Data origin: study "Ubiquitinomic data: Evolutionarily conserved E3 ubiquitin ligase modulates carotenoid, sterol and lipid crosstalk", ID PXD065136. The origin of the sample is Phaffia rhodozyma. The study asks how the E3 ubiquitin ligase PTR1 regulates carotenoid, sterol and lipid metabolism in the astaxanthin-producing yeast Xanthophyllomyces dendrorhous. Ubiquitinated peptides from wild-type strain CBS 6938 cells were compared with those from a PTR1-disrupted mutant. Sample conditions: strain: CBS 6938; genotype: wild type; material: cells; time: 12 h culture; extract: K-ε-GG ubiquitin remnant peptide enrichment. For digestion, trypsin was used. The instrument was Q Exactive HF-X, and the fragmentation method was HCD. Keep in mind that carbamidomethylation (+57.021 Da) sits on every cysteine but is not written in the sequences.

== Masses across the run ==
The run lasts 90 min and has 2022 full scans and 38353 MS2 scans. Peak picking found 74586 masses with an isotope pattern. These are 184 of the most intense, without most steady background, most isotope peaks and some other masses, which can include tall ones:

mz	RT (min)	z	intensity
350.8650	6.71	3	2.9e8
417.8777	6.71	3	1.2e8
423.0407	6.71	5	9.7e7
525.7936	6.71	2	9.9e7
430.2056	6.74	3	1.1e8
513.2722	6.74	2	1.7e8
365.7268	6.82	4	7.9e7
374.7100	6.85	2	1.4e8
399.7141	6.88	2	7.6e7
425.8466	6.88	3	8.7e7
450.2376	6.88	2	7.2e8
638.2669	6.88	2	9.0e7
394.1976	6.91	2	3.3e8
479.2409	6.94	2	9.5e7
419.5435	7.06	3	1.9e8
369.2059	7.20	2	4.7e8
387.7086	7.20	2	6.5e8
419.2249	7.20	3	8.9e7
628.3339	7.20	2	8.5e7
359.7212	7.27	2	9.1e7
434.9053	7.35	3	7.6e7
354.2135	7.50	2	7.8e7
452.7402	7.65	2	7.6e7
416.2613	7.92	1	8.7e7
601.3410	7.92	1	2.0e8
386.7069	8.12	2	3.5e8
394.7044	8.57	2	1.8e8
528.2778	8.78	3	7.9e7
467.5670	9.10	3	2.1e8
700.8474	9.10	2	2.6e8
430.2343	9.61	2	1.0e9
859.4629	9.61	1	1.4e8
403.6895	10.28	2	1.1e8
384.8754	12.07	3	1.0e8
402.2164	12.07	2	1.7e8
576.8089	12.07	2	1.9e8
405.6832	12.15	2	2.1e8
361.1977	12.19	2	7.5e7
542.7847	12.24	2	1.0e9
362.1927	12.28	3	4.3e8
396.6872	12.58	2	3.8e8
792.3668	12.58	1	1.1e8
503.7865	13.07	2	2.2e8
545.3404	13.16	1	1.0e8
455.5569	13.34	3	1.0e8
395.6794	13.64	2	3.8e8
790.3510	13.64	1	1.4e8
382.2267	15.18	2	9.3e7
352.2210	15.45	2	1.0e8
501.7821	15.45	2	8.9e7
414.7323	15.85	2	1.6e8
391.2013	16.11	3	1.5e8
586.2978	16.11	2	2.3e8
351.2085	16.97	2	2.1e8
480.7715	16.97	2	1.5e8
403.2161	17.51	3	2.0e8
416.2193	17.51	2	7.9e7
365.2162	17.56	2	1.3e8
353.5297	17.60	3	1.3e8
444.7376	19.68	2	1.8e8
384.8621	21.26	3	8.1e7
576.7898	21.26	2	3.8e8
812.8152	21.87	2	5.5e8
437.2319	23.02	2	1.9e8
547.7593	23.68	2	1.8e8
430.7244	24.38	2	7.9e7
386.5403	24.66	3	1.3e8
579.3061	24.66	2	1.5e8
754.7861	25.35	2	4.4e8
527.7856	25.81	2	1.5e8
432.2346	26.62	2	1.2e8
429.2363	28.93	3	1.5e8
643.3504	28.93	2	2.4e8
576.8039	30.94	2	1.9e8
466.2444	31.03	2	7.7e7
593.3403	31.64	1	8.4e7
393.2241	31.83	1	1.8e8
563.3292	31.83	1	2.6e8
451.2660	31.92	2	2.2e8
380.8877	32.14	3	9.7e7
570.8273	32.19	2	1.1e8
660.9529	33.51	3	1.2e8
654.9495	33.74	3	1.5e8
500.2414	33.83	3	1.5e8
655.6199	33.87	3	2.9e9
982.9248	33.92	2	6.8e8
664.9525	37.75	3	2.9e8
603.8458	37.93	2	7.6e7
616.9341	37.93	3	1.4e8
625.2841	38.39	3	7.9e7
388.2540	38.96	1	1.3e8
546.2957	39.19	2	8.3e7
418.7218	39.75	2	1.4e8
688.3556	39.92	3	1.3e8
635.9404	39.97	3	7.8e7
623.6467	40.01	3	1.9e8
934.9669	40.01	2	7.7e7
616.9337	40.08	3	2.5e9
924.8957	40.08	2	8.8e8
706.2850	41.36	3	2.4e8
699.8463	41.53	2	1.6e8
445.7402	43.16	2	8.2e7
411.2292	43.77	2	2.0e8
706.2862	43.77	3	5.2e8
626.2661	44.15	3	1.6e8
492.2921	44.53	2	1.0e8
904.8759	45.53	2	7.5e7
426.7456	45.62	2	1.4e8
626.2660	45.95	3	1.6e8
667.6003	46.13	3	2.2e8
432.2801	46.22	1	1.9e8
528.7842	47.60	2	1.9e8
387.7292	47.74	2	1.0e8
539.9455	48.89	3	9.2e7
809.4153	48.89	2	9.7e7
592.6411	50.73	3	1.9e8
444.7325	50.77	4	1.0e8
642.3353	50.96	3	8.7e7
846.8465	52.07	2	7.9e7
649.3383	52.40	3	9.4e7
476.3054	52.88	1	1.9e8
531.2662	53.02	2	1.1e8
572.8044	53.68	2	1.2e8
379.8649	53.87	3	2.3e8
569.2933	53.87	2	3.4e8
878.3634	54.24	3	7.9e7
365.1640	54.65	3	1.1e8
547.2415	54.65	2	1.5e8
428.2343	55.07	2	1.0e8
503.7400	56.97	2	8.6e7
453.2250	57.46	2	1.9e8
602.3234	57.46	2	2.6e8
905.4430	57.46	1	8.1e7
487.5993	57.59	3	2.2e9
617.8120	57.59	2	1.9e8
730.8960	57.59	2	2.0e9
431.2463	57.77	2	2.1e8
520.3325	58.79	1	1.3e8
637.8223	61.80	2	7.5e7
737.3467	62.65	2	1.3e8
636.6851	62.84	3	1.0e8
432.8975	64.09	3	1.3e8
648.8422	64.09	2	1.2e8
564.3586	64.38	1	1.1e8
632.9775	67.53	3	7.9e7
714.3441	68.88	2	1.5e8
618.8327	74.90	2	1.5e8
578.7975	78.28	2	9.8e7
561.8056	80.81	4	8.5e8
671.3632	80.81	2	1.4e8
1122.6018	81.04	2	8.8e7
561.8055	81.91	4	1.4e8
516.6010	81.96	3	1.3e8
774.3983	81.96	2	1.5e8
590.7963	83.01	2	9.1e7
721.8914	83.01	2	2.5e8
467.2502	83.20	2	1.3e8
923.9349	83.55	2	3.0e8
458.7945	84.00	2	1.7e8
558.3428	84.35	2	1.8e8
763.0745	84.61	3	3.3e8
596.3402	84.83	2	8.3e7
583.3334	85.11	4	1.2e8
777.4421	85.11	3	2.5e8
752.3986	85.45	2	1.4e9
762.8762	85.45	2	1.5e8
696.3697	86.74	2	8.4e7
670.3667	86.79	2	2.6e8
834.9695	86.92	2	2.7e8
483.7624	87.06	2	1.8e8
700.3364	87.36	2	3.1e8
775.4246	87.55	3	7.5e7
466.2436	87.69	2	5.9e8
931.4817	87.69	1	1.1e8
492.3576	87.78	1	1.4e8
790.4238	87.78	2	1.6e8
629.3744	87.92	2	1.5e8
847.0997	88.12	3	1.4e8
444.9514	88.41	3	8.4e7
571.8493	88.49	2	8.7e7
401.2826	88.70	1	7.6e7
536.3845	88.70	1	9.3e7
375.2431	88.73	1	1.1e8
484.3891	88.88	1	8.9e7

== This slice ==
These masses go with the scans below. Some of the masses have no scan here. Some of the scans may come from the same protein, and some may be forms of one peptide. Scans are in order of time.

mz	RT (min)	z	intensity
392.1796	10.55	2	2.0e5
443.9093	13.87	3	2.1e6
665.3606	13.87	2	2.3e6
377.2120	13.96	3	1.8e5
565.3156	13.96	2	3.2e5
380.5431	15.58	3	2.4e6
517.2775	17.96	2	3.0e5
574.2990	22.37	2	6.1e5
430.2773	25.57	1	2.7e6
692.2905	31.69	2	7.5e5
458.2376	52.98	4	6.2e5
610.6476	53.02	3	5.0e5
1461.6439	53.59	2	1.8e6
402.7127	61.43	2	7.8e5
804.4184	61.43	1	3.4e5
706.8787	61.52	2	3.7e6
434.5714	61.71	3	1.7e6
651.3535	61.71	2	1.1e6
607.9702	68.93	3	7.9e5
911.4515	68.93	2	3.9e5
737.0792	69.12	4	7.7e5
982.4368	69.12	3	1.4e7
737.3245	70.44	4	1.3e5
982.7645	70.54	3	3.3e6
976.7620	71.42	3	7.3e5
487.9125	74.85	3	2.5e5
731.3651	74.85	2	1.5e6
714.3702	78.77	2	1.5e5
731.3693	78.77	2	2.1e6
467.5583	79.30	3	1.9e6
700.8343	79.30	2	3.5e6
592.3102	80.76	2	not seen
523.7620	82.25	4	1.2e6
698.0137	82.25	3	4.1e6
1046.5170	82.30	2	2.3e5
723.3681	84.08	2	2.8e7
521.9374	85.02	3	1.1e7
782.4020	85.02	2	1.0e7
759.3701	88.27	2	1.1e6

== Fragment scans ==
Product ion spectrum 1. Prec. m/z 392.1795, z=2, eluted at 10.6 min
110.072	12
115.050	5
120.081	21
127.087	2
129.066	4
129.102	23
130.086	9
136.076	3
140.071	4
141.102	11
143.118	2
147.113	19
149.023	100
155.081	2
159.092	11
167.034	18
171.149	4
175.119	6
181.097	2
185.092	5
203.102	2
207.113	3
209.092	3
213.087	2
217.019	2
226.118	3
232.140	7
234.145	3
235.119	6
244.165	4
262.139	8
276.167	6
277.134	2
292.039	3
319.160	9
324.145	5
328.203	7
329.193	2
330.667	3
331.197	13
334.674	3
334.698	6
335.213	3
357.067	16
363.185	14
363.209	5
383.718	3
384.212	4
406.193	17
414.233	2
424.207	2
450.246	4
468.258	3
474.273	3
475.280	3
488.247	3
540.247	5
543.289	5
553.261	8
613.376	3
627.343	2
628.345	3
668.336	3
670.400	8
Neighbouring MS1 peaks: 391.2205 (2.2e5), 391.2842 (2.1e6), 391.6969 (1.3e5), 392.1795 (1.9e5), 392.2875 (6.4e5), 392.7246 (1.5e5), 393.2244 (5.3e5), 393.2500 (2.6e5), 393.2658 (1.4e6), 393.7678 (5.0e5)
Peaks accounted for:
129.102	y1-H2O
120.081	immonium F
147.113	y1
406.193	y4
130.086	y1-NH3
319.160	y3
262.139	y2
553.261	y5
213.087	b2-H2O
277.134	y5^2
203.102	a2
Suggested sequence: ETFSGDK (confidence 90%)
Source protein: 6-phosphogluconate dehydrogenase, decarboxylating (A0A0F7SL06, Phaffia rhodozyma)

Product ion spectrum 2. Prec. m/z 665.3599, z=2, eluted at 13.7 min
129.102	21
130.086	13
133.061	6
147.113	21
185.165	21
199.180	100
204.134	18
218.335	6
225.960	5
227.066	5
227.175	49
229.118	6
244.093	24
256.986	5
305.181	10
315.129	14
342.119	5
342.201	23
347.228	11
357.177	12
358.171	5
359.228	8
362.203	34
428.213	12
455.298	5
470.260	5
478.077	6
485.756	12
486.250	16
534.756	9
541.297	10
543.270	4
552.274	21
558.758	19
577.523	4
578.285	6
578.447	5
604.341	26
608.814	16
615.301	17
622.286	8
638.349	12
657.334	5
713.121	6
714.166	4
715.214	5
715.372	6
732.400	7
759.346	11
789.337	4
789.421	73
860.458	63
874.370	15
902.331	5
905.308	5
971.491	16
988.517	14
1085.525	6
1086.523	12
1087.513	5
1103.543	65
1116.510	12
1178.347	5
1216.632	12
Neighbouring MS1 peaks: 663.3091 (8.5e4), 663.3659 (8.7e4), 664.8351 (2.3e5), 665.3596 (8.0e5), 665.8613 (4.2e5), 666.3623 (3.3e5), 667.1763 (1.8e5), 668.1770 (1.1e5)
Peaks accounted for:
199.180	a2
789.421	y7
1103.543	y10
860.458	y8
227.175	b2
362.203	y4
604.341	y5
244.093	int DQ
342.201	b3
147.113	y1
129.102	y1-H2O
552.274	y10^2
204.134	y2
608.814	y11^2
486.250	y9-NH3^2
971.491	y9-NH3
315.129	int DQA
988.517	y9
130.086	y1-NH3
428.213	int LDQA
485.756	y9-H2O^2
1086.523	y10-NH3
1216.632	y11
357.177	int LDQ
305.181	y3
541.297	b5
732.400	y6
715.372	y6-NH3
1085.525	y10-H2O
229.118	int LD
470.260	b4
543.270	y10-H2O^2
Suggested sequence: ILDQAGQK(gg)GTGK (confidence 99%)
Source protein: 6-phosphogluconate dehydrogenase, decarboxylating (A0A0F7SL06, Phaffia rhodozyma)

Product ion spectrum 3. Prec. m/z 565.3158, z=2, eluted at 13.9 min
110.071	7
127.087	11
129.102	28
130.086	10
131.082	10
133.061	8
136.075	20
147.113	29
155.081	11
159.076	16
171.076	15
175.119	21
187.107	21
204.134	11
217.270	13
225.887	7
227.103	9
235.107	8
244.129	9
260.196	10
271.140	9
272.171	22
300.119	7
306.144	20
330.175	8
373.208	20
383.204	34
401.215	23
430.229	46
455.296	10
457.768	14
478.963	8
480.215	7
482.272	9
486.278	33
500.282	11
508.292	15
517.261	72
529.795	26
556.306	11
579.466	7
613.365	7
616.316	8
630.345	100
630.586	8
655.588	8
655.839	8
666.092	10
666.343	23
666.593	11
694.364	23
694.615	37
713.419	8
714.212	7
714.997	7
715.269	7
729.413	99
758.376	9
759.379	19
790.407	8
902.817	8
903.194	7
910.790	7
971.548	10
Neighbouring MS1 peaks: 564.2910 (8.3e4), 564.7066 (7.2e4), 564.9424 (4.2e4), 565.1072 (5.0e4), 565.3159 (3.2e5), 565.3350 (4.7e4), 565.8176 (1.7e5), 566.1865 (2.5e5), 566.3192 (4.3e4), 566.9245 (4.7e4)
Peaks accounted for:
630.345	y6
729.413	y7
517.261	y5
430.229	y4
383.204	b3-H2O
486.278	y8^2
147.113	y1
129.102	y1-H2O
529.795	y9^2
401.215	b3
373.208	y3
159.076	b2
500.282	b4
155.081	int GP
556.306	parent-H2O^2
127.087	int GP-CO
130.086	y1-NH3
131.082	a2
455.296	int K(gg)VL
971.548	y8
227.103	int PE
482.272	b4-H2O
330.175	int SK(gg)
613.365	b5
Suggested sequence: ASK(gg)VLSGPEK (confidence 99%)
Source protein: 6-phosphogluconate dehydrogenase, decarboxylating (A0A0F7SL06, Phaffia rhodozyma)

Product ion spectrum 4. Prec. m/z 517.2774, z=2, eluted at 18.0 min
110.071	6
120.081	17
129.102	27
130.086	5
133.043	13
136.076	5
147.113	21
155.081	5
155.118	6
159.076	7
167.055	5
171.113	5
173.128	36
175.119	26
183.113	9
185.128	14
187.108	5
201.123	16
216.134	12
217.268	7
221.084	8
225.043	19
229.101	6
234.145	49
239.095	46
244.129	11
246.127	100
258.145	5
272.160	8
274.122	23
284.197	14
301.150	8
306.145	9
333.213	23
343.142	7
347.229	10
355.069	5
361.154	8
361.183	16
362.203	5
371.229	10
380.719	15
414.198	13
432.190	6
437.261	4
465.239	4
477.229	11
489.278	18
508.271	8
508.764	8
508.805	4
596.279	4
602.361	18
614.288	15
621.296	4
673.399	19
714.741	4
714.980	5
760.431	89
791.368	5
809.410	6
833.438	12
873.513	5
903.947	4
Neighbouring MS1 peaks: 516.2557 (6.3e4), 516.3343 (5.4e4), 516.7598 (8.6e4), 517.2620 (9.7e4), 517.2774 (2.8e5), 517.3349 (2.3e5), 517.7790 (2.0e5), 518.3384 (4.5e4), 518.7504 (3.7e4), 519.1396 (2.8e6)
Peaks accounted for:
246.127	a2
760.431	y7
173.128	int LS-CO
175.119	y1
274.122	b2
673.399	y6
489.278	y4
602.361	y5
361.183	y3
201.123	int LS
380.719	y7^2
185.128	int AI
133.043	a1
183.113	int LS-H2O
508.764	parent-NH3^2
508.271	parent-H2O^2
361.154	b3
272.160	int LSA
159.076	int SA
343.142	b3-H2O
432.190	b4
873.513	y8
437.261	y8^2
Suggested sequence: CLSAIKGER (confidence 99%)
Source protein: 6-phosphogluconate dehydrogenase, decarboxylating (A0A0F7SL06, Phaffia rhodozyma)

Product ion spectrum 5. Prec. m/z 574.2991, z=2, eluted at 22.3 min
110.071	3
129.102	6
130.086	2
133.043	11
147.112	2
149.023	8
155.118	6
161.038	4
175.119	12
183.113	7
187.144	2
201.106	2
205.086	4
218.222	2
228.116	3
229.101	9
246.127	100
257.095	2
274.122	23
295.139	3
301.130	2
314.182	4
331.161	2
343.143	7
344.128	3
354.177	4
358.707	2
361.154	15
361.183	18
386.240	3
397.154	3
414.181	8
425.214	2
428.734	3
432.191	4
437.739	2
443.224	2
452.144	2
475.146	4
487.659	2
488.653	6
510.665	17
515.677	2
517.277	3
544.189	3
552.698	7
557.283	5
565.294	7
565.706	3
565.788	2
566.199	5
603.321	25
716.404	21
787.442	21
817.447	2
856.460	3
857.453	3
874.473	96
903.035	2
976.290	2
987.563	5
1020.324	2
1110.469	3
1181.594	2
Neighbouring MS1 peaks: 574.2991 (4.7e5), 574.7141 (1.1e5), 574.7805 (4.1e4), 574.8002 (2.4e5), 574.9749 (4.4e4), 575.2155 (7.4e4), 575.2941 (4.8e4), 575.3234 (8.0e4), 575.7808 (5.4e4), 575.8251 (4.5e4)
Compared with scan 4, the neutral mass is about 114.04 Da heavier. The peaks in common include scan 4's b2, b3, b4, y1 and y3. Shifted by that mass, divided by the ion's charge: scan 4's y4 to 603.321, y5 to 716.404, y6 to 787.442, y7 to 874.473, y7^2 to 437.739.
Peaks accounted for:
246.127	a2
874.473	y7
603.321	y4
274.122	b2
787.442	y6
716.404	y5
361.183	y3
361.154	b3
175.119	y1
133.043	a1
414.181	b4-H2O
343.143	b3-H2O
565.294	parent-H2O^2
987.563	y8
432.191	b4
857.453	y7-NH3
856.460	y7-H2O
428.734	y7-H2O^2
565.788	parent-NH3^2
437.739	y7^2
358.707	y5^2
Suggested sequence: CLSAIK(gg)GER (confidence 99%)
Source protein: 6-phosphogluconate dehydrogenase, decarboxylating (A0A0F7SL06, Phaffia rhodozyma)

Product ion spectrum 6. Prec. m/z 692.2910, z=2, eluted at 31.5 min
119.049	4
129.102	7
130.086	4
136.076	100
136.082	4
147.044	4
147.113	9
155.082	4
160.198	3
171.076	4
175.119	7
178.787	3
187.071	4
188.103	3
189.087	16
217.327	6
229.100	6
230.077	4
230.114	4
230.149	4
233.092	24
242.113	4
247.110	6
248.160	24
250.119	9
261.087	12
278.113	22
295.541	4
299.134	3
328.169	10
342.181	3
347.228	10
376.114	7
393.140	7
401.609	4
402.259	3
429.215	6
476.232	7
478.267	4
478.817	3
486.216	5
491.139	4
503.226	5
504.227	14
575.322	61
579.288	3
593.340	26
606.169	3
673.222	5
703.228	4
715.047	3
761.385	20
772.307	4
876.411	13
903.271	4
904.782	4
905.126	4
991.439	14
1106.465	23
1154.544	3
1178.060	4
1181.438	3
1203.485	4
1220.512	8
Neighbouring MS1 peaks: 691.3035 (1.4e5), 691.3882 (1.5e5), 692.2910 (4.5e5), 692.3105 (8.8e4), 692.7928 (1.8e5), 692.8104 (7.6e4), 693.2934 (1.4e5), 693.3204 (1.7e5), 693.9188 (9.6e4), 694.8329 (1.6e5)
Peaks accounted for:
136.076	immonium Y
575.322	y5
248.160	y2
1106.465	y10
278.113	b2
761.385	y7
991.439	y9
876.411	y8
261.087	b2-NH3
328.169	int PMV
347.228	y3
147.113	y1
250.119	a2
1220.512	y11
129.102	y1-H2O
376.114	b3-NH3
393.140	b3
429.215	int PMVT
229.100	int PM
230.077	int ND
230.149	y2-H2O
130.086	y1-NH3
491.139	b4-NH3
1203.485	y11-NH3
187.071	int GE
478.267	y4
606.169	b5-NH3
Suggested sequence: YNDDDGEPMVTK (confidence 99%)
Source protein: 6-phosphogluconate dehydrogenase, decarboxylating (A0A0F7SL06, Phaffia rhodozyma)

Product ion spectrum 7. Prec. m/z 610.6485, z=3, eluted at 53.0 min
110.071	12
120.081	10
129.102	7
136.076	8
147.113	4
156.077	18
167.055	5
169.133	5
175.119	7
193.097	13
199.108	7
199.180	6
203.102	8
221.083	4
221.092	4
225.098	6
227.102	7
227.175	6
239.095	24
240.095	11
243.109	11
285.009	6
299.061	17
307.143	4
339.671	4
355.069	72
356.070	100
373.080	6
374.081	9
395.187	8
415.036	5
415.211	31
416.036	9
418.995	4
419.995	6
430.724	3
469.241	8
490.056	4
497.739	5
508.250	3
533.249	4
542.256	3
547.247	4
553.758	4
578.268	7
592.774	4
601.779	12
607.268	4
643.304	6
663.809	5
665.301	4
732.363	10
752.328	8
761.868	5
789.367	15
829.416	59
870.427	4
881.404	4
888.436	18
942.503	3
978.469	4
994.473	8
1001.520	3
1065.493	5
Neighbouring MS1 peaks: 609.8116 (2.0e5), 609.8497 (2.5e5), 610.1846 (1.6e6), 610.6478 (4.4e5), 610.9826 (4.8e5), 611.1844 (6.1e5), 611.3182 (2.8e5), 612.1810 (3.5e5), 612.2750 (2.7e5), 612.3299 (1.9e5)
Peaks accounted for:
829.416	y7
415.211	y7^2
888.436	b8
789.367	b7
110.071	immonium H
732.363	y6
120.081	immonium F
395.187	b7^2
175.119	y1
643.304	b6-H2O
547.247	y4
870.427	b8-H2O
942.503	y8
1001.520	b9
Suggested sequence: FGAHTFQVLPGKENER (confidence 90%)
Source protein: 6-phosphogluconate dehydrogenase, decarboxylating (A0A0F7SL06, Phaffia rhodozyma)

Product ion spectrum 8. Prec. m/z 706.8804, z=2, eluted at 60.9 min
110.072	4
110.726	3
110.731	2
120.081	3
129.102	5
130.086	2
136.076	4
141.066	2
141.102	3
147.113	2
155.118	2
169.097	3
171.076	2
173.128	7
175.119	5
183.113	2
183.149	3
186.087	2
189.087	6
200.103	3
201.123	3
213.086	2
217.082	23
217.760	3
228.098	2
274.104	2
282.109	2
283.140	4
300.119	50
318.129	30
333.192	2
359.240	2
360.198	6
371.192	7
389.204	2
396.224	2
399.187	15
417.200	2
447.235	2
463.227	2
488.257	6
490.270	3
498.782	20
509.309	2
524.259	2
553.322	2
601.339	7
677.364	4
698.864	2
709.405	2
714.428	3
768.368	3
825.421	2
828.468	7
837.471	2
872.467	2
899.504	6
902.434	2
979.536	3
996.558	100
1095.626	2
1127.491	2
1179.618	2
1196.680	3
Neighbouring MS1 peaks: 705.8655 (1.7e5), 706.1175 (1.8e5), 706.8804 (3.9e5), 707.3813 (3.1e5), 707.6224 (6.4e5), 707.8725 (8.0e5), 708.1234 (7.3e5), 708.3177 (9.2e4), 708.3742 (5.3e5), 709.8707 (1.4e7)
Peaks accounted for:
996.558	y9
300.119	b3-H2O
318.129	b3
217.082	b2
498.782	y9^2
399.187	b4-H2O
828.468	y7
601.339	y5
173.128	int TV-CO
189.087	a2
899.504	y8
360.198	y3
488.257	y4
175.119	y1
283.140	int PAN
979.536	y9-NH3
1196.680	y11
201.123	int TV
141.102	int PA-CO
714.428	y6
169.097	int PA
490.270	y9-NH3^2
396.224	int PANL
389.204	a4
1095.626	y10
186.087	int AN
183.113	int TV-H2O
417.200	b4
509.309	int PANLL
Suggested sequence: SETVPANLLQGQR (confidence 99%)
Source protein: 6-phosphogluconate dehydrogenase, decarboxylating (A0A0F7SL06, Phaffia rhodozyma)

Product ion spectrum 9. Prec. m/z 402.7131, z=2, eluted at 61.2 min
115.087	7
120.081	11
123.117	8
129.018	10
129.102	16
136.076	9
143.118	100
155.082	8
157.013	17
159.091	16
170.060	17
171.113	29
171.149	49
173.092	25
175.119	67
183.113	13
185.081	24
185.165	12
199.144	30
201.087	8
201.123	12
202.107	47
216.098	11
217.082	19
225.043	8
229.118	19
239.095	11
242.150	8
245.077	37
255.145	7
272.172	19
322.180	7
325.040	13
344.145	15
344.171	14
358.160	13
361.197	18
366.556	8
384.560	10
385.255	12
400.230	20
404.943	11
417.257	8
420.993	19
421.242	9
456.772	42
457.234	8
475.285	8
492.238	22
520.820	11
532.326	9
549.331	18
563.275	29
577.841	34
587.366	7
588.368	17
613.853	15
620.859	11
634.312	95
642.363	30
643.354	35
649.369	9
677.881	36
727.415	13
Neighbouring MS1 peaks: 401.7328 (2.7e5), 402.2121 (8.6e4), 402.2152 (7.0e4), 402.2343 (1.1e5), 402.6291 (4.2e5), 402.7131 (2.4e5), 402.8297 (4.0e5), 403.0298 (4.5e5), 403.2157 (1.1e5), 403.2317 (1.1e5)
Peaks accounted for:
143.118	a2
634.312	y5
175.119	y1
171.113	b2
563.275	y4
492.238	y3
361.197	y2
159.091	immonium W
344.171	y2-NH3
242.150	b3
Suggested sequence: GIAAMWR (confidence 95%)
Source protein: 6-phosphogluconate dehydrogenase, decarboxylating (A0A0F7SL06, Phaffia rhodozyma)

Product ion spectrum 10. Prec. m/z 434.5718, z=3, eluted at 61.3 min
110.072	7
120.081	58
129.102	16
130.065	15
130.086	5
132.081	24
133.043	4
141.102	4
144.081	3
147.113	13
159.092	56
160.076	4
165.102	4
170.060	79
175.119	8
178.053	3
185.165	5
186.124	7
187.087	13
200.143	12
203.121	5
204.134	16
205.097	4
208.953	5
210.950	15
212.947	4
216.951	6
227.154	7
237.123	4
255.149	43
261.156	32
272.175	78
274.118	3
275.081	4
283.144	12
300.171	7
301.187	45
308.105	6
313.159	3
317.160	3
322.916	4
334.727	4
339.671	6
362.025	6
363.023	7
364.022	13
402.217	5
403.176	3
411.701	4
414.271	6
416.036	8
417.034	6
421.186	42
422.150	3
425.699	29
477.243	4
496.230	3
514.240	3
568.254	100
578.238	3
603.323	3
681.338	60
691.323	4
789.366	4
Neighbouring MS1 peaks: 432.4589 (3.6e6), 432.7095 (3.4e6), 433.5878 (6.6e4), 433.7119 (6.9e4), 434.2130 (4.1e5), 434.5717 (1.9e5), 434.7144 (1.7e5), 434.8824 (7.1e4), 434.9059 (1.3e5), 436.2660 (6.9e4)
Against scan 7, this peptide measures about 528.23 Da lighter. Shared peaks include scan 7's b7. Shifted by that mass: scan 7's y6 to 204.134 (y2 here), y7 to 301.187 (y3 here), y8 to 414.271 (y4 here).
Peaks accounted for:
120.081	immonium F
301.187	y3
129.102	y1-H2O
204.134	y2
147.113	y1
187.087	b2-H2O
110.072	immonium H
186.124	y2-H2O
414.271	y4
130.086	y1-NH3
789.366	b7
205.097	b2
514.240	b5
496.230	b5-H2O
Suggested sequence: FGAHTFQVLPGK (confidence 95%)
Source protein: 6-phosphogluconate dehydrogenase, decarboxylating (A0A0F7SL06, Phaffia rhodozyma)

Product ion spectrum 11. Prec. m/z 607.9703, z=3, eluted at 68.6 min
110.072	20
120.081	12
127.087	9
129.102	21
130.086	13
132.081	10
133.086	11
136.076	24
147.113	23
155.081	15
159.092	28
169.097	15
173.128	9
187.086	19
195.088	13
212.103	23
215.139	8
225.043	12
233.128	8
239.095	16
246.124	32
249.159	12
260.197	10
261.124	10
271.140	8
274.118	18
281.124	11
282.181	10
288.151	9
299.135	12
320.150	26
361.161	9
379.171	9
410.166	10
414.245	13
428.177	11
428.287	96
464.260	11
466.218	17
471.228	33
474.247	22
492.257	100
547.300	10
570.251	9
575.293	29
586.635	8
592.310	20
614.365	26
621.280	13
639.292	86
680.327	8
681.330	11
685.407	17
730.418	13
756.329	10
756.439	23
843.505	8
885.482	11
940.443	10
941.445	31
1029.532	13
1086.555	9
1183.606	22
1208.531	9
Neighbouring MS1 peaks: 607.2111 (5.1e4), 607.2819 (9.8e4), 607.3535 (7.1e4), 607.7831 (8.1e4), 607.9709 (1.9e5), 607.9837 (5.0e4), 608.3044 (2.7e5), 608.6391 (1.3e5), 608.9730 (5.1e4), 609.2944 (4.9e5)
Peaks accounted for:
492.257	b5
428.287	y4
639.292	b6
575.293	b6-CH4SO
159.092	immonium W
320.150	b6^2
614.365	y5
147.113	y1
756.439	y7
212.103	int PGG
474.247	b5-H2O
1183.606	y12
129.102	y1-H2O
592.310	y12^2
110.072	immonium H
685.407	y6
155.081	int GP
169.097	int PA
621.280	b6-H2O
1029.532	y10
130.086	y1-NH3
195.088	b2
299.135	int PGGS
428.177	int PGGSE
464.260	a5
885.482	y8
260.197	y2
282.181	int PAI
379.171	b4
361.161	b4-H2O
127.087	int GP-CO
1086.555	y11
1208.531	b13
586.635	parent-CH4SO^3
Suggested sequence: HGPSLM(ox)PGGSEAAWPAIK (confidence 99%)
Source protein: 6-phosphogluconate dehydrogenase, decarboxylating (A0A0F7SL06, Phaffia rhodozyma)

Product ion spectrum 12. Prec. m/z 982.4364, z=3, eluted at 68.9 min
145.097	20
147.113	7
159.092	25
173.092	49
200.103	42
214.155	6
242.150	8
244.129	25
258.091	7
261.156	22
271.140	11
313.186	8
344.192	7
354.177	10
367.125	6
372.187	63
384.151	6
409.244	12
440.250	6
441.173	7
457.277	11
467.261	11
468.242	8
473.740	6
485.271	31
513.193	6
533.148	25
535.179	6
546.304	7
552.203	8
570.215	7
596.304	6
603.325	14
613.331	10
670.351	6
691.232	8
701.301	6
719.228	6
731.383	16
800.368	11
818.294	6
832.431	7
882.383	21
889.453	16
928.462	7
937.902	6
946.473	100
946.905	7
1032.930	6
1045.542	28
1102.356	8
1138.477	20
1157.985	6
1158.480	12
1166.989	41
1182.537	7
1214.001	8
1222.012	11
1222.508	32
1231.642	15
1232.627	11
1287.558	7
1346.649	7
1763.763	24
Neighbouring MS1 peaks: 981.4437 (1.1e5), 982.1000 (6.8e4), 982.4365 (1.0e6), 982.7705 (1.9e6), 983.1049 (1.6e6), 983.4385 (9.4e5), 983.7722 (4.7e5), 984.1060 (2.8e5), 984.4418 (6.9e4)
Peaks accounted for:
946.473	y10
372.187	b4
173.092	b2
200.103	int AQ
1166.989	y22^2
1222.508	y23-NH3^2
485.271	b5
1045.542	y11
244.129	b3
159.092	immonium W
533.148	int PCCD
1763.763	y16
882.383	y16^2
1138.477	y21^2
145.097	a2
889.453	y9
731.383	y7
603.325	y5
1158.480	y22-NH3^2
409.244	y3
271.140	int AAQ
467.261	b5-H2O
457.277	a5
1222.012	y23-H2O^2
613.331	b6
354.177	b4-H2O
468.242	b5-NH3
242.150	int QI
313.186	int AQI
1182.537	b12
546.304	y4
147.113	y1
928.462	y10-H2O
1346.649	y13
258.091	int PC
832.431	y8
946.905	y17^2
1287.558	y24^2
344.192	a4
384.151	int PNGD
596.304	b6-NH3
937.902	y17-H2O^2
1157.985	y22-H2O^2
513.193	int PNGDE
818.294	int PCCDWV
214.155	int QI-CO
719.228	int PCCDW
670.351	b7
473.740	y10^2
1032.930	y19^2
Suggested sequence: TAAQIQGPNGDEPCCDWVGGTGAGHYVK (confidence 99%)
Source protein: 6-phosphogluconate dehydrogenase, decarboxylating (A0A0F7SL06, Phaffia rhodozyma)

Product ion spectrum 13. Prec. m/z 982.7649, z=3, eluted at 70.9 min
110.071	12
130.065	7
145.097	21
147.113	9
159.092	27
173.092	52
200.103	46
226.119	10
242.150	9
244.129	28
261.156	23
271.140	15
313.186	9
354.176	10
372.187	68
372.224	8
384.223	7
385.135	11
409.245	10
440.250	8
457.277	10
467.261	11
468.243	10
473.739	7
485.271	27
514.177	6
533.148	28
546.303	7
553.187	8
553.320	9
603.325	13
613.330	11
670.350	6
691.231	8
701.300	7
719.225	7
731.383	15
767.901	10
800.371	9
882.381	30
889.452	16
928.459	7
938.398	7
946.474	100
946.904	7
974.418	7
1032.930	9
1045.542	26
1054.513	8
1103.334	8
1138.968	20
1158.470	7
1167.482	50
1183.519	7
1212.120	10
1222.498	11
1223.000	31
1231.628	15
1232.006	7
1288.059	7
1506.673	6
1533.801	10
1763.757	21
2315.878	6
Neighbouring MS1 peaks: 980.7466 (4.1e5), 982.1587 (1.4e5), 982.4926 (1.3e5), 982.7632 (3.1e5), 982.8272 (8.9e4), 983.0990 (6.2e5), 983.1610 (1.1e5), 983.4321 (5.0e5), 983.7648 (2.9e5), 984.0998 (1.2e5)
Relative to scan 12, this peptide measures about 0.99 Da heavier. Recurring here: scan 12's y9, y10, y10^2, y11, y16, y16^2, y17^2 and y19^2. Shifted by that mass, divided by the ion's charge: scan 12's b12 to 1183.519, y21^2 to 1138.968, y22^2 to 1167.482, y24^2 to 1288.059.
Peaks accounted for:
946.474	y10
372.187	b4
173.092	b2
1167.482	y22^2
200.103	int AQ
1223.000	y23-NH3^2
882.381	y16^2
244.129	b3
533.148	int PCCD
159.092	immonium W
485.271	b5
1045.542	y11
145.097	a2
1763.757	y16
1138.968	y21^2
889.452	y9
731.383	y7
271.140	int AAQ
1231.628	y12
603.325	y5
110.071	immonium H
385.135	int PN(deam)GD
613.330	b6
467.261	b5-H2O
1222.498	y23-H2O^2
354.176	b4-H2O
409.245	y3
457.277	a5
468.243	b5-NH3
226.119	b3-H2O
147.113	y1
1032.930	y19^2
242.150	int QI
313.186	int AQI
719.225	int PCCDW
1183.519	b12
1158.470	y22-H2O^2
473.739	y10^2
928.459	y10-H2O
1288.059	y24^2
546.303	y4
938.398	y17-NH3^2
384.223	int AAQI
946.904	y17^2
670.350	b7
514.177	int PN(deam)GDE
1506.673	y14
Suggested sequence: TAAQIQGPN(deam)GDEPCCDWVGGTGAGHYVK (confidence 95%)
Source protein: 6-phosphogluconate dehydrogenase, decarboxylating (A0A0F7SL06, Phaffia rhodozyma)

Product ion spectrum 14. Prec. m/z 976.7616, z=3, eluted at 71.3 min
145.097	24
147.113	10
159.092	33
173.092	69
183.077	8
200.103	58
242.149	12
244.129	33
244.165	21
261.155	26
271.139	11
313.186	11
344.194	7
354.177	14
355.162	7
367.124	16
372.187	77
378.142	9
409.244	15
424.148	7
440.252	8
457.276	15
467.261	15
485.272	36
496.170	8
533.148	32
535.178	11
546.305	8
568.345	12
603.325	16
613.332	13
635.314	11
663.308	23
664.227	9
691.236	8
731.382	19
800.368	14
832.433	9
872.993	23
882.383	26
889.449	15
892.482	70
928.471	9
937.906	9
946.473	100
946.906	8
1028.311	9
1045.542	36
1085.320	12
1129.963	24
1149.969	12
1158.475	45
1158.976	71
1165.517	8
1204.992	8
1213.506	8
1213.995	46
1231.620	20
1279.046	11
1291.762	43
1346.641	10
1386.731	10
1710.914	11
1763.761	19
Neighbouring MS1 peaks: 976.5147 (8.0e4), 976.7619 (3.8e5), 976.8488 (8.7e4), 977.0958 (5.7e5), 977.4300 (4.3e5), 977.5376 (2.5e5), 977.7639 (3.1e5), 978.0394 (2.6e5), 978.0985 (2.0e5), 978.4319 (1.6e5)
Compared with scan 12, the neutral mass is about 17.02 Da lighter. The peaks in common include scan 12's y8, y9, y10, y11, y13, y16, y16^2 and y17^2. Moved by the same mass, divided by the ion's charge: that scan's b12 to 1165.517, y21^2 to 1129.963, y22^2 to 1158.475, y24^2 to 1279.046.
Peaks accounted for:
946.473	y10
372.187	b4
1158.976	y22^2 M+1
173.092	b2
200.103	int AQ
1213.995	y23-NH3^2
1158.475	y22^2
485.272	b5
1045.542	y11
244.129	b3
159.092	immonium W
533.148	int PCCD
882.383	y16^2
145.097	a2
1129.963	y21^2
1231.620	y12
731.382	y7
1763.761	y16
367.124	int PN(-nh3)GD
603.325	y5
467.261	b5-H2O
409.244	y3
457.276	a5
889.449	y9
354.177	b4-H2O
613.332	b6
1149.969	y22-NH3^2
242.149	int QI
271.139	int AAQ
1279.046	y24^2
313.186	int AQI
1346.641	y13
147.113	y1
832.433	y8
937.906	y17-H2O^2
928.471	y10-H2O
946.906	y17^2
1213.506	y23-H2O^2
496.170	int PN(-nh3)GDE
1165.517	b12
546.305	y4
344.194	a4
355.162	b4-NH3
Suggested sequence: TAAQIQGPN(-nh3)GDEPCCDWVGGTGAGHYVK (confidence 70%)
Source protein: 6-phosphogluconate dehydrogenase, decarboxylating (A0A0F7SL06, Phaffia rhodozyma), if the peptide is right

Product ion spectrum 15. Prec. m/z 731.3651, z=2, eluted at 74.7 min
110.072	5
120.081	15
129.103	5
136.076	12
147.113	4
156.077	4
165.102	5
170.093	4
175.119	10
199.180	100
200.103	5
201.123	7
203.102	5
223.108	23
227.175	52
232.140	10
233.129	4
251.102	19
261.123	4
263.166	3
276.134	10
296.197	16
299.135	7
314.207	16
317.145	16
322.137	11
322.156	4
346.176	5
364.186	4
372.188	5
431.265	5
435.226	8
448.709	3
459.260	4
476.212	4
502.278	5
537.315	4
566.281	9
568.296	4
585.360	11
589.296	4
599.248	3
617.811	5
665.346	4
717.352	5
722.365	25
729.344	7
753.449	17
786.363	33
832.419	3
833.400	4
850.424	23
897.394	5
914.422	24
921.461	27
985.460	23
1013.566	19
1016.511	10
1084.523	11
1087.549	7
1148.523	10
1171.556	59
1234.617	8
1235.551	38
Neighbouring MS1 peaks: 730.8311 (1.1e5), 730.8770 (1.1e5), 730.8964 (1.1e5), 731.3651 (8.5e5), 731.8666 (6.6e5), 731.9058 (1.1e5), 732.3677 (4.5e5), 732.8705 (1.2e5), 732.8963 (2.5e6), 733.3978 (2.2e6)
Peaks accounted for:
199.180	a2
1171.556	y10-CH4SO
227.175	b2
1235.551	y10
786.363	y6
921.461	y8-CH4SO
722.365	parent-H2O^2
914.422	y7
850.424	y7-CH4SO
985.460	y8
223.108	int SY-CO
251.102	int SY
296.197	b3-H2O
314.207	b3
136.076	immonium Y
322.137	int SYA
1084.523	y9-CH4SO
1148.523	y9
175.119	y1
566.281	y4
435.226	int ISYA
201.123	int IS
729.344	y5
346.176	int ISY-H2O
897.394	y7-NH3
200.103	int AQ
502.278	y4-CH4SO
459.260	b4-H2O
665.346	y5-CH4SO
364.186	int ISY
322.156	y2
Suggested sequence: IISYAQGYMLM(ox)R (confidence 90%) / IISYAQGYM(ox)LMR (confidence 5%)
Source protein: 6-phosphogluconate dehydrogenase, decarboxylating (A0A0F7SL06, Phaffia rhodozyma)

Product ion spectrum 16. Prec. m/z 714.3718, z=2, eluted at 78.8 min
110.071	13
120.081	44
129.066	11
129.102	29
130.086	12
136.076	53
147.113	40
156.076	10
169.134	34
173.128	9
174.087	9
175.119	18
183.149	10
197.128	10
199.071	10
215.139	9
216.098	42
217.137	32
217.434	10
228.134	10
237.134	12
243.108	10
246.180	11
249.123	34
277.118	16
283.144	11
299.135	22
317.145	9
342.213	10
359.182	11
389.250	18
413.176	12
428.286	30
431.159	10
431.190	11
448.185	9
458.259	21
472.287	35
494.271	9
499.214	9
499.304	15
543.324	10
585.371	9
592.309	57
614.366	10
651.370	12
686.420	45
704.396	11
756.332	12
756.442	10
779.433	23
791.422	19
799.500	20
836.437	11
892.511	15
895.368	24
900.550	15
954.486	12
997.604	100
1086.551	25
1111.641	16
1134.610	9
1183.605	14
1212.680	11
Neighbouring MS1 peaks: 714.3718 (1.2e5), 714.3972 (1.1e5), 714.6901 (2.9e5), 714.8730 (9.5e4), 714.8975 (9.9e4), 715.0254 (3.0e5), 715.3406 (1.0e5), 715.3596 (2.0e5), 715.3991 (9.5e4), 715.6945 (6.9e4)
Against scan 11, this peptide measures about 394.16 Da lighter. Recurring here: that scan's y1, y4, y5, y7, y11, y12 and y12^2.
Peaks accounted for:
592.309	y12^2
147.113	y1
217.137	a2
428.286	y4
129.102	y1-H2O
1086.551	y11
1183.605	y12
130.086	y1-NH3
614.366	y5
756.442	y7
Suggested sequence: LMPGGSEAAWPAIK (confidence 90%)
Source protein: 6-phosphogluconate dehydrogenase, decarboxylating (A0A0F7SL06, Phaffia rhodozyma)

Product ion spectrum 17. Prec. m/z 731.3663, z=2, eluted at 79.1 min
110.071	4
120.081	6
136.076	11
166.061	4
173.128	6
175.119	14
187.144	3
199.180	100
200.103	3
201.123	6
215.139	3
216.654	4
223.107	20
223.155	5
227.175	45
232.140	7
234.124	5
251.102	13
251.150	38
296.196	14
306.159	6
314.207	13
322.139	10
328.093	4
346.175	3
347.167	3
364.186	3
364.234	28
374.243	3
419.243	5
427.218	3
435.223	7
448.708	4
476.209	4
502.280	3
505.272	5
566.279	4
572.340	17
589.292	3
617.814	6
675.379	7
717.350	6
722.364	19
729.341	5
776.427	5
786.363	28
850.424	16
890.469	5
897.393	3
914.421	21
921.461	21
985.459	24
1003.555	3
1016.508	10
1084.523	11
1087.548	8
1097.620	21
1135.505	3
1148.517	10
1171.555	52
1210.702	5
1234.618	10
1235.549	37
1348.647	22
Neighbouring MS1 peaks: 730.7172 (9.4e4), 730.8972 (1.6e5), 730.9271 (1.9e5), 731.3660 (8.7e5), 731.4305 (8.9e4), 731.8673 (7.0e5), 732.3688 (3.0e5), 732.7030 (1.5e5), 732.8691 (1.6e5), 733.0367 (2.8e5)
Same precursor as scan 15, but 4 min later. A modification may sit on another residue here, which would move the fragments between the two sites. The peaks in common include that scan's y1, y4, y5, y6, y7, y8, y9 and y10.
Peaks accounted for:
199.180	a2
1171.555	y10-CH4SO
227.175	b2
1235.549	y10
786.363	y6
985.459	y8
1348.647	y11
921.461	y8-CH4SO
914.421	y7
223.107	int SY-CO
722.364	parent-H2O^2
850.424	y7-CH4SO
175.119	y1
296.196	b3-H2O
251.102	int SY
314.207	b3
1084.523	y9-CH4SO
136.076	immonium Y
322.139	int SYA
1148.517	y9
435.223	int ISYA
201.123	int IS
173.128	int IS-CO
306.159	y2
419.243	y3
729.341	y5
566.279	y4
346.175	int ISY-H2O
897.393	y7-NH3
200.103	int AQ
364.186	int ISY
502.280	y4-CH4SO
Suggested sequence: IISYAQGYM(ox)LMR (confidence 99%)
Source protein: 6-phosphogluconate dehydrogenase, decarboxylating (A0A0F7SL06, Phaffia rhodozyma)

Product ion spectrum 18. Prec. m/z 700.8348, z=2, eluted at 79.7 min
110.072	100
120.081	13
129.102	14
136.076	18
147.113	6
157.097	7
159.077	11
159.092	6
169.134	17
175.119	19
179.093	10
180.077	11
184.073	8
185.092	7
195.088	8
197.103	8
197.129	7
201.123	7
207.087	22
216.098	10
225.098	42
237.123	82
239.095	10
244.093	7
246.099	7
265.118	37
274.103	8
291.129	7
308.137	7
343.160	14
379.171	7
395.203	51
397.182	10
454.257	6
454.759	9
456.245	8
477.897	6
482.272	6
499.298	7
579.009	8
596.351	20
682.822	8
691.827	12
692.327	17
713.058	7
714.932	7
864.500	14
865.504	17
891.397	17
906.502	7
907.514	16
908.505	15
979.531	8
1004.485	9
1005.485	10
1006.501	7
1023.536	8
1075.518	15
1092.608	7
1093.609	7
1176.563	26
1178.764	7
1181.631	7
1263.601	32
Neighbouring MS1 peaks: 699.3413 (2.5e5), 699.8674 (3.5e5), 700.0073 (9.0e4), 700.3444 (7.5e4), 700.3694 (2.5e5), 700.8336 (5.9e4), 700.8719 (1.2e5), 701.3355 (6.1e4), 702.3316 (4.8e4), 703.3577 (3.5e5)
Peaks accounted for:
110.072	immonium H
395.203	y3
225.098	b2
1263.601	y11
1176.563	y10
207.087	b2-H2O
175.119	y1
136.076	immonium Y
891.397	y7
692.327	parent-H2O^2 M+1
1075.518	y9
120.081	immonium F
691.827	parent-H2O^2
397.182	b4
1005.485	y8 M+1
1004.485	y8
197.103	a2
308.137	b3-H2O
201.123	int LS
379.171	b4-H2O
Suggested sequence: HSTALSFFDGYR (confidence 99%)
Source protein: 6-phosphogluconate dehydrogenase, decarboxylating (A0A0F7SL06, Phaffia rhodozyma)

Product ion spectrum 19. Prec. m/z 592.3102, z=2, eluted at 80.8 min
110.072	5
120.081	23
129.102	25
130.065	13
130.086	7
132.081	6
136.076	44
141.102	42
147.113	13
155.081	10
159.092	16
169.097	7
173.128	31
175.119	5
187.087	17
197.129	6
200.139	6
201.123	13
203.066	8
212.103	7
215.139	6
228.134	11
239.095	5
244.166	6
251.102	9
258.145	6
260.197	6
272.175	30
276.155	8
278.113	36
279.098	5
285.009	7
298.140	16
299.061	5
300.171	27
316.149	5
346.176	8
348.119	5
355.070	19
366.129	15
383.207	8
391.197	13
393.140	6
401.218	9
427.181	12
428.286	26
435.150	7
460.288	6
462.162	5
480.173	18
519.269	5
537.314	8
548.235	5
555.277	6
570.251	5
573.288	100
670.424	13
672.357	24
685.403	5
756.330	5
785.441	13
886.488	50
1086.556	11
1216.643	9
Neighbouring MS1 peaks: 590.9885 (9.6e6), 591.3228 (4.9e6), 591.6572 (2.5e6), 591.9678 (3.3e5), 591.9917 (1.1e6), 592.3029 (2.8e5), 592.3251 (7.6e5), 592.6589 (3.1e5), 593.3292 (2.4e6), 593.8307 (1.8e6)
Compared with scan 16, this peptide measures about 244.12 Da lighter. The peaks in common include that scan's y1, y4 and y11.
Peaks accounted for:
428.286	y4
129.102	y1-H2O
159.092	immonium W
147.113	y1
1086.556	y11
155.081	b2
212.103	b3
130.086	y1-NH3
260.197	y2
756.330	b8
570.251	b7
685.403	y6
Suggested sequence: PGGSEAAWPAIK (confidence 90%)
Source protein: 6-phosphogluconate dehydrogenase, decarboxylating (A0A0F7SL06, Phaffia rhodozyma)

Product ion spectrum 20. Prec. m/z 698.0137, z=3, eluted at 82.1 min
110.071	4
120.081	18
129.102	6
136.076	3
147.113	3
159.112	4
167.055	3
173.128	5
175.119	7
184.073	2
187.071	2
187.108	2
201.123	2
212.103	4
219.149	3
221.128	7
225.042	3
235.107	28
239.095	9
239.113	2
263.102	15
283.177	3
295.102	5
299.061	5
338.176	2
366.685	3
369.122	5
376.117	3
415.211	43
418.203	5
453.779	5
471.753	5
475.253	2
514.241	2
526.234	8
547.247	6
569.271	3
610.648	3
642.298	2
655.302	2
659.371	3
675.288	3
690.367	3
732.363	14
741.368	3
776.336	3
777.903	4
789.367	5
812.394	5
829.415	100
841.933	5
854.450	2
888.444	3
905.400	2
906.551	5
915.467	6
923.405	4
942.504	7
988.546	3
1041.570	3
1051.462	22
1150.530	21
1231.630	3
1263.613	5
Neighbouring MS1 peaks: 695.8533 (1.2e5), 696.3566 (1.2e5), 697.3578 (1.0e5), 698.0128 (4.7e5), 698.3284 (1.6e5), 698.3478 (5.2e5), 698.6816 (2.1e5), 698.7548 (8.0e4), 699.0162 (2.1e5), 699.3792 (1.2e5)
Against scan 7, the neutral mass is about 262.10 Da heavier. Shared peaks include that scan's y1, y4, y6, y7, y7^2 and y8. Moved by the same mass, divided by the ion's charge: that scan's b7 to 1051.462 (b9 here), b7^2 to 526.234 (b9^2 here), b8 to 1150.530 (b10 here), b9 to 1263.613 (b11 here).
Peaks accounted for:
829.415	y7
415.211	y7^2
235.107	a2
1051.462	b9
1150.530	b10
120.081	immonium F
263.102	b2
732.363	y6
526.234	b9^2
175.119	y1
942.504	y8
547.247	y4
915.467	y16^2
841.933	y15^2
471.753	y8^2
418.203	y3
812.394	y7-NH3
1263.613	b11
777.903	y13^2
110.071	immonium H
923.405	b8
283.177	int PGK
366.685	y6^2
1041.570	y9
776.336	b7
675.288	b6
610.648	y16^3
239.113	int HT
655.302	int PGKENE
905.400	b8-H2O
338.176	y5^2
514.241	int HTFQ
Suggested sequence: DFFGAHTFQVLPGKENER (confidence 99%)
Source protein: 6-phosphogluconate dehydrogenase, decarboxylating (A0A0F7SL06, Phaffia rhodozyma)

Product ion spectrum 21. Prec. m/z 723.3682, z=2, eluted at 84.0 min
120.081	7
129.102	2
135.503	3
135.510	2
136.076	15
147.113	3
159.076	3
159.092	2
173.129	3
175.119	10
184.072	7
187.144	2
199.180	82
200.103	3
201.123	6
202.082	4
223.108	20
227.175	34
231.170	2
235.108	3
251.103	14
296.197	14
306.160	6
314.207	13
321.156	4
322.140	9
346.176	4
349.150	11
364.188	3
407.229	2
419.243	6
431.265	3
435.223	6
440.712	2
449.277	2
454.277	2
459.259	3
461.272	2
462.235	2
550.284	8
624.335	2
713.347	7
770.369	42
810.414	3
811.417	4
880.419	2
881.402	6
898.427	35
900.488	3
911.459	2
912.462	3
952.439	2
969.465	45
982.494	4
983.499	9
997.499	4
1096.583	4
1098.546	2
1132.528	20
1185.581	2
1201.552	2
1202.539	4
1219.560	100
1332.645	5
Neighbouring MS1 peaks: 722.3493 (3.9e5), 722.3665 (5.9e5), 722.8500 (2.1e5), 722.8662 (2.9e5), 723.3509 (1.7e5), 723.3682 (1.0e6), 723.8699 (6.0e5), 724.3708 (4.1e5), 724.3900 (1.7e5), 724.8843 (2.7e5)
Against scan 15, this peptide measures about 15.99 Da lighter. Shared peaks include that scan's b2, b3 and y1. Shifted by that mass: that scan's y2 to 306.160, y4 to 550.284, y5 to 713.347, y6 to 770.369, y7 to 898.427.
Peaks accounted for:
1219.560	y10
199.180	a2
969.465	y8
770.369	y6
898.427	y7
227.175	b2
1132.528	y9
223.108	int SY-CO
136.076	immonium Y
251.103	int SY
296.197	b3-H2O
314.207	b3
349.150	int QGY
175.119	y1
322.140	int SYA
550.284	y4
713.347	y5
306.160	y2
881.402	y7-NH3
419.243	y3
201.123	int IS
435.223	int ISYA
1332.645	y11
346.176	int ISY-H2O
1202.539	y10-NH3
200.103	int AQ
364.188	int ISY
173.129	int IS-CO
459.259	b4-H2O
235.108	int YA
952.439	y8-NH3
1201.552	y10-H2O
Suggested sequence: IISYAQGYMLMR (confidence 99%)
Source protein: 6-phosphogluconate dehydrogenase, decarboxylating (A0A0F7SL06, Phaffia rhodozyma)

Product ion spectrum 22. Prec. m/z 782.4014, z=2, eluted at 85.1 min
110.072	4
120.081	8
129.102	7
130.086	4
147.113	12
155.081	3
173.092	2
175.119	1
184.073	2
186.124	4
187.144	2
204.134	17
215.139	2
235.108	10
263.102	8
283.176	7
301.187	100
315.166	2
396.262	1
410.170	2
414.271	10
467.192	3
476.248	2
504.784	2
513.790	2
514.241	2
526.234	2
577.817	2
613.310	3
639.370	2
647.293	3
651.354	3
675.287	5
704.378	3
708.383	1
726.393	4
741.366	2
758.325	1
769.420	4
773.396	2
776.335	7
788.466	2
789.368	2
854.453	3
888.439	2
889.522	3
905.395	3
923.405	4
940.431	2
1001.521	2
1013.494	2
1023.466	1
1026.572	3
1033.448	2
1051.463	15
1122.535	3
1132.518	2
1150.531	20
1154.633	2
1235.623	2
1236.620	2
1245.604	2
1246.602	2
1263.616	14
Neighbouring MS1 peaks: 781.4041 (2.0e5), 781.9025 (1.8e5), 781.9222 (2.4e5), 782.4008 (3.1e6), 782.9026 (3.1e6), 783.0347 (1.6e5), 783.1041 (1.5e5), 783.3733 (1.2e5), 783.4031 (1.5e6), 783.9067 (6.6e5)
Against scan 10, the neutral mass is about 262.09 Da heavier. Recurring here: that scan's y1, y2, y3 and y4. Shifted by that mass: scan 10's b2 to 467.192 (b4 here), b5 to 776.335 (b7 here), b7 to 1051.463 (b9 here).
Peaks accounted for:
301.187	y3
1150.531	b10
204.134	y2
1051.463	b9
1263.616	b11
147.113	y1
414.271	y4
235.108	a2
120.081	immonium F
263.102	b2
776.335	b7
129.102	y1-H2O
283.176	y3-H2O
675.287	b6
130.086	y1-NH3
923.405	b8
186.124	y2-H2O
110.072	immonium H
1026.572	y9
155.081	int PG
647.293	a6
1122.535	a10
467.192	b4
905.395	b8-H2O
651.354	y12^2
889.522	y8
1246.602	b11-H2O M+1
1245.604	b11-H2O
1132.518	b10-H2O
513.790	y9^2
526.234	b9^2
1236.620	a11 M+1
1033.448	b9-H2O
1154.633	y11
514.241	int HTFQ
1235.623	a11
788.466	y7
773.396	parent-H2O^2
476.248	int TFQV
577.817	y11^2
504.784	y9-H2O^2
410.170	b3
758.325	b7-H2O
396.262	y4-H2O
1023.466	a9
Suggested sequence: DFFGAHTFQVLPGK (confidence 99%)
Source protein: 6-phosphogluconate dehydrogenase, decarboxylating (A0A0F7SL06, Phaffia rhodozyma)

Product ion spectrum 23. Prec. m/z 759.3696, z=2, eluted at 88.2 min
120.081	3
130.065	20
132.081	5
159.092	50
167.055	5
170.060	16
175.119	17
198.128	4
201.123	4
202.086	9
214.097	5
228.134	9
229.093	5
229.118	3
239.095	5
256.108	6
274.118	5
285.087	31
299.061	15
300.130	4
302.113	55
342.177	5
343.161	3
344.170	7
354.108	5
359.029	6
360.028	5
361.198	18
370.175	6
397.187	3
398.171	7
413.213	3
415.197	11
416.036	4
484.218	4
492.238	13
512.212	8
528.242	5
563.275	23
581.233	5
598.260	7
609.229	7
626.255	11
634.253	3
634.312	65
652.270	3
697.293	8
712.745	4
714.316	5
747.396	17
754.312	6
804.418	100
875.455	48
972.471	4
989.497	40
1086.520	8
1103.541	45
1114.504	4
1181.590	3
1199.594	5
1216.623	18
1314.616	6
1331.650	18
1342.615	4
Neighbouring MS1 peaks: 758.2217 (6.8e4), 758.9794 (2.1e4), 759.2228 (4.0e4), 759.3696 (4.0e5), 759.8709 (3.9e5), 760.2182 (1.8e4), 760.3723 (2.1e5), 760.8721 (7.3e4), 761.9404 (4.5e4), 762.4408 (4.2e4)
Against scan 9, the neutral mass is about 713.31 Da heavier. Shared peaks include scan 9's y1, y2, y3, y4 and y5.
Peaks accounted for:
804.418	y7
634.312	y5
302.113	b2
159.092	immonium W
875.455	y8
1103.541	y10
989.497	y9
563.275	y4
1216.623	y11
361.198	y2
1331.650	y12
175.119	y1
747.396	y6
492.238	y3
626.255	b5-NH3
415.197	b3
228.134	int LN
1086.520	y10-NH3
697.293	b6-NH3
512.212	b4-NH3
344.170	y2-NH3
754.312	b7-NH3
1314.616	y12-NH3
342.177	int LNN
714.316	b6
229.093	int NN
274.118	a2
1199.594	y11-NH3
201.123	int DL-CO
300.130	int NNA
972.471	y9-NH3
413.213	int LNNA
229.118	int DL
397.187	b3-H2O
343.161	int DLN
Suggested sequence: WDLNNAGIAAMWR (confidence 99%)
Source protein: 6-phosphogluconate dehydrogenase, decarboxylating (A0A0F7SL06, Phaffia rhodozyma)

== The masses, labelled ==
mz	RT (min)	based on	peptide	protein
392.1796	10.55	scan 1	ETFSGDK	6-phosphogluconate dehydrogenase, decarboxylating (A0A0F7SL06)
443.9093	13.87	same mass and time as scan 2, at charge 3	ILDQAGQK(gg)GTGK	6-phosphogluconate dehydrogenase, decarboxylating (A0A0F7SL06)
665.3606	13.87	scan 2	ILDQAGQK(gg)GTGK	6-phosphogluconate dehydrogenase, decarboxylating (A0A0F7SL06)
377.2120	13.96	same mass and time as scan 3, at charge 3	ASK(gg)VLSGPEK	6-phosphogluconate dehydrogenase, decarboxylating (A0A0F7SL06)
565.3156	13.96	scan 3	ASK(gg)VLSGPEK	6-phosphogluconate dehydrogenase, decarboxylating (A0A0F7SL06)
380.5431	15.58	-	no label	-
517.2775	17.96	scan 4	CLSAIKGER	6-phosphogluconate dehydrogenase, decarboxylating (A0A0F7SL06)
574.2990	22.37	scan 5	CLSAIK(gg)GER	6-phosphogluconate dehydrogenase, decarboxylating (A0A0F7SL06)
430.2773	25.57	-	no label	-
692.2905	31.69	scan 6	YNDDDGEPMVTK	6-phosphogluconate dehydrogenase, decarboxylating (A0A0F7SL06)
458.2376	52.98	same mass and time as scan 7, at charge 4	FGAHTFQVLPGKENER	6-phosphogluconate dehydrogenase, decarboxylating (A0A0F7SL06)
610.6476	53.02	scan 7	FGAHTFQVLPGKENER	6-phosphogluconate dehydrogenase, decarboxylating (A0A0F7SL06)
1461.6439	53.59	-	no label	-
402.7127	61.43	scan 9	GIAAMWR	6-phosphogluconate dehydrogenase, decarboxylating (A0A0F7SL06)
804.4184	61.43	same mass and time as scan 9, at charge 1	GIAAMWR	6-phosphogluconate dehydrogenase, decarboxylating (A0A0F7SL06)
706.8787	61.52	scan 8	SETVPANLLQGQR	6-phosphogluconate dehydrogenase, decarboxylating (A0A0F7SL06)
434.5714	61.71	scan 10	FGAHTFQVLPGK	6-phosphogluconate dehydrogenase, decarboxylating (A0A0F7SL06)
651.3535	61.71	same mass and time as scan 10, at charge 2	FGAHTFQVLPGK	6-phosphogluconate dehydrogenase, decarboxylating (A0A0F7SL06)
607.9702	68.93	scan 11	HGPSLM(ox)PGGSEAAWPAIK	6-phosphogluconate dehydrogenase, decarboxylating (A0A0F7SL06)
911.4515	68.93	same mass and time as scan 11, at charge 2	HGPSLM(ox)PGGSEAAWPAIK	6-phosphogluconate dehydrogenase, decarboxylating (A0A0F7SL06)
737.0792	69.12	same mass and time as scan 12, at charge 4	TAAQIQGPNGDEPCCDWVGGTGAGHYVK	6-phosphogluconate dehydrogenase, decarboxylating (A0A0F7SL06)
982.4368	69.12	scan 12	TAAQIQGPNGDEPCCDWVGGTGAGHYVK	6-phosphogluconate dehydrogenase, decarboxylating (A0A0F7SL06)
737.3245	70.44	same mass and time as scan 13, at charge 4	TAAQIQGPN(deam)GDEPCCDWVGGTGAGHYVK	6-phosphogluconate dehydrogenase, decarboxylating (A0A0F7SL06)
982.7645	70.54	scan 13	TAAQIQGPN(deam)GDEPCCDWVGGTGAGHYVK	6-phosphogluconate dehydrogenase, decarboxylating (A0A0F7SL06)
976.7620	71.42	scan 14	TAAQIQGPN(-nh3)GDEPCCDWVGGTGAGHYVK (uncertain)	6-phosphogluconate dehydrogenase, decarboxylating (A0A0F7SL06), if the peptide is right
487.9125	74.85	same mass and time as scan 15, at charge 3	IISYAQGYMLM(ox)R (site uncertain)	6-phosphogluconate dehydrogenase, decarboxylating (A0A0F7SL06)
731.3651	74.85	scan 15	IISYAQGYMLM(ox)R (site uncertain)	6-phosphogluconate dehydrogenase, decarboxylating (A0A0F7SL06)
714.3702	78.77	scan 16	LMPGGSEAAWPAIK	6-phosphogluconate dehydrogenase, decarboxylating (A0A0F7SL06)
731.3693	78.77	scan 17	IISYAQGYM(ox)LMR	6-phosphogluconate dehydrogenase, decarboxylating (A0A0F7SL06)
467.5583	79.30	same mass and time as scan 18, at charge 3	HSTALSFFDGYR	6-phosphogluconate dehydrogenase, decarboxylating (A0A0F7SL06)
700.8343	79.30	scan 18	HSTALSFFDGYR	6-phosphogluconate dehydrogenase, decarboxylating (A0A0F7SL06)
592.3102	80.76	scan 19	PGGSEAAWPAIK	6-phosphogluconate dehydrogenase, decarboxylating (A0A0F7SL06)
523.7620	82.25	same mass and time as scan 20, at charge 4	DFFGAHTFQVLPGKENER	6-phosphogluconate dehydrogenase, decarboxylating (A0A0F7SL06)
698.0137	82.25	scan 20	DFFGAHTFQVLPGKENER	6-phosphogluconate dehydrogenase, decarboxylating (A0A0F7SL06)
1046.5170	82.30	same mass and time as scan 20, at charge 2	DFFGAHTFQVLPGKENER	6-phosphogluconate dehydrogenase, decarboxylating (A0A0F7SL06)
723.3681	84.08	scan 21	IISYAQGYMLMR	6-phosphogluconate dehydrogenase, decarboxylating (A0A0F7SL06)
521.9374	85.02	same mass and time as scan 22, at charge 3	DFFGAHTFQVLPGK	6-phosphogluconate dehydrogenase, decarboxylating (A0A0F7SL06)
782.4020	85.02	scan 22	DFFGAHTFQVLPGK	6-phosphogluconate dehydrogenase, decarboxylating (A0A0F7SL06)
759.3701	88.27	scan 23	WDLNNAGIAAMWR	6-phosphogluconate dehydrogenase, decarboxylating (A0A0F7SL06)

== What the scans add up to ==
- Scans 1, 2, 3, 4, 5, 6, 7, 8, 9, 10, 11, 12, 13, 15, 16, 17, 18, 19, 20, 21, 22 and 23: 18 peptides of 6-phosphogluconate dehydrogenase, decarboxylating (A0A0F7SL06, Phaffia rhodozyma). These scans cover residues 136-153, 159-186, 244-267, 291-299, 302-318, 334-345, 353-365 and 425-467 of its 492 residues. Scan 14 may belong here too.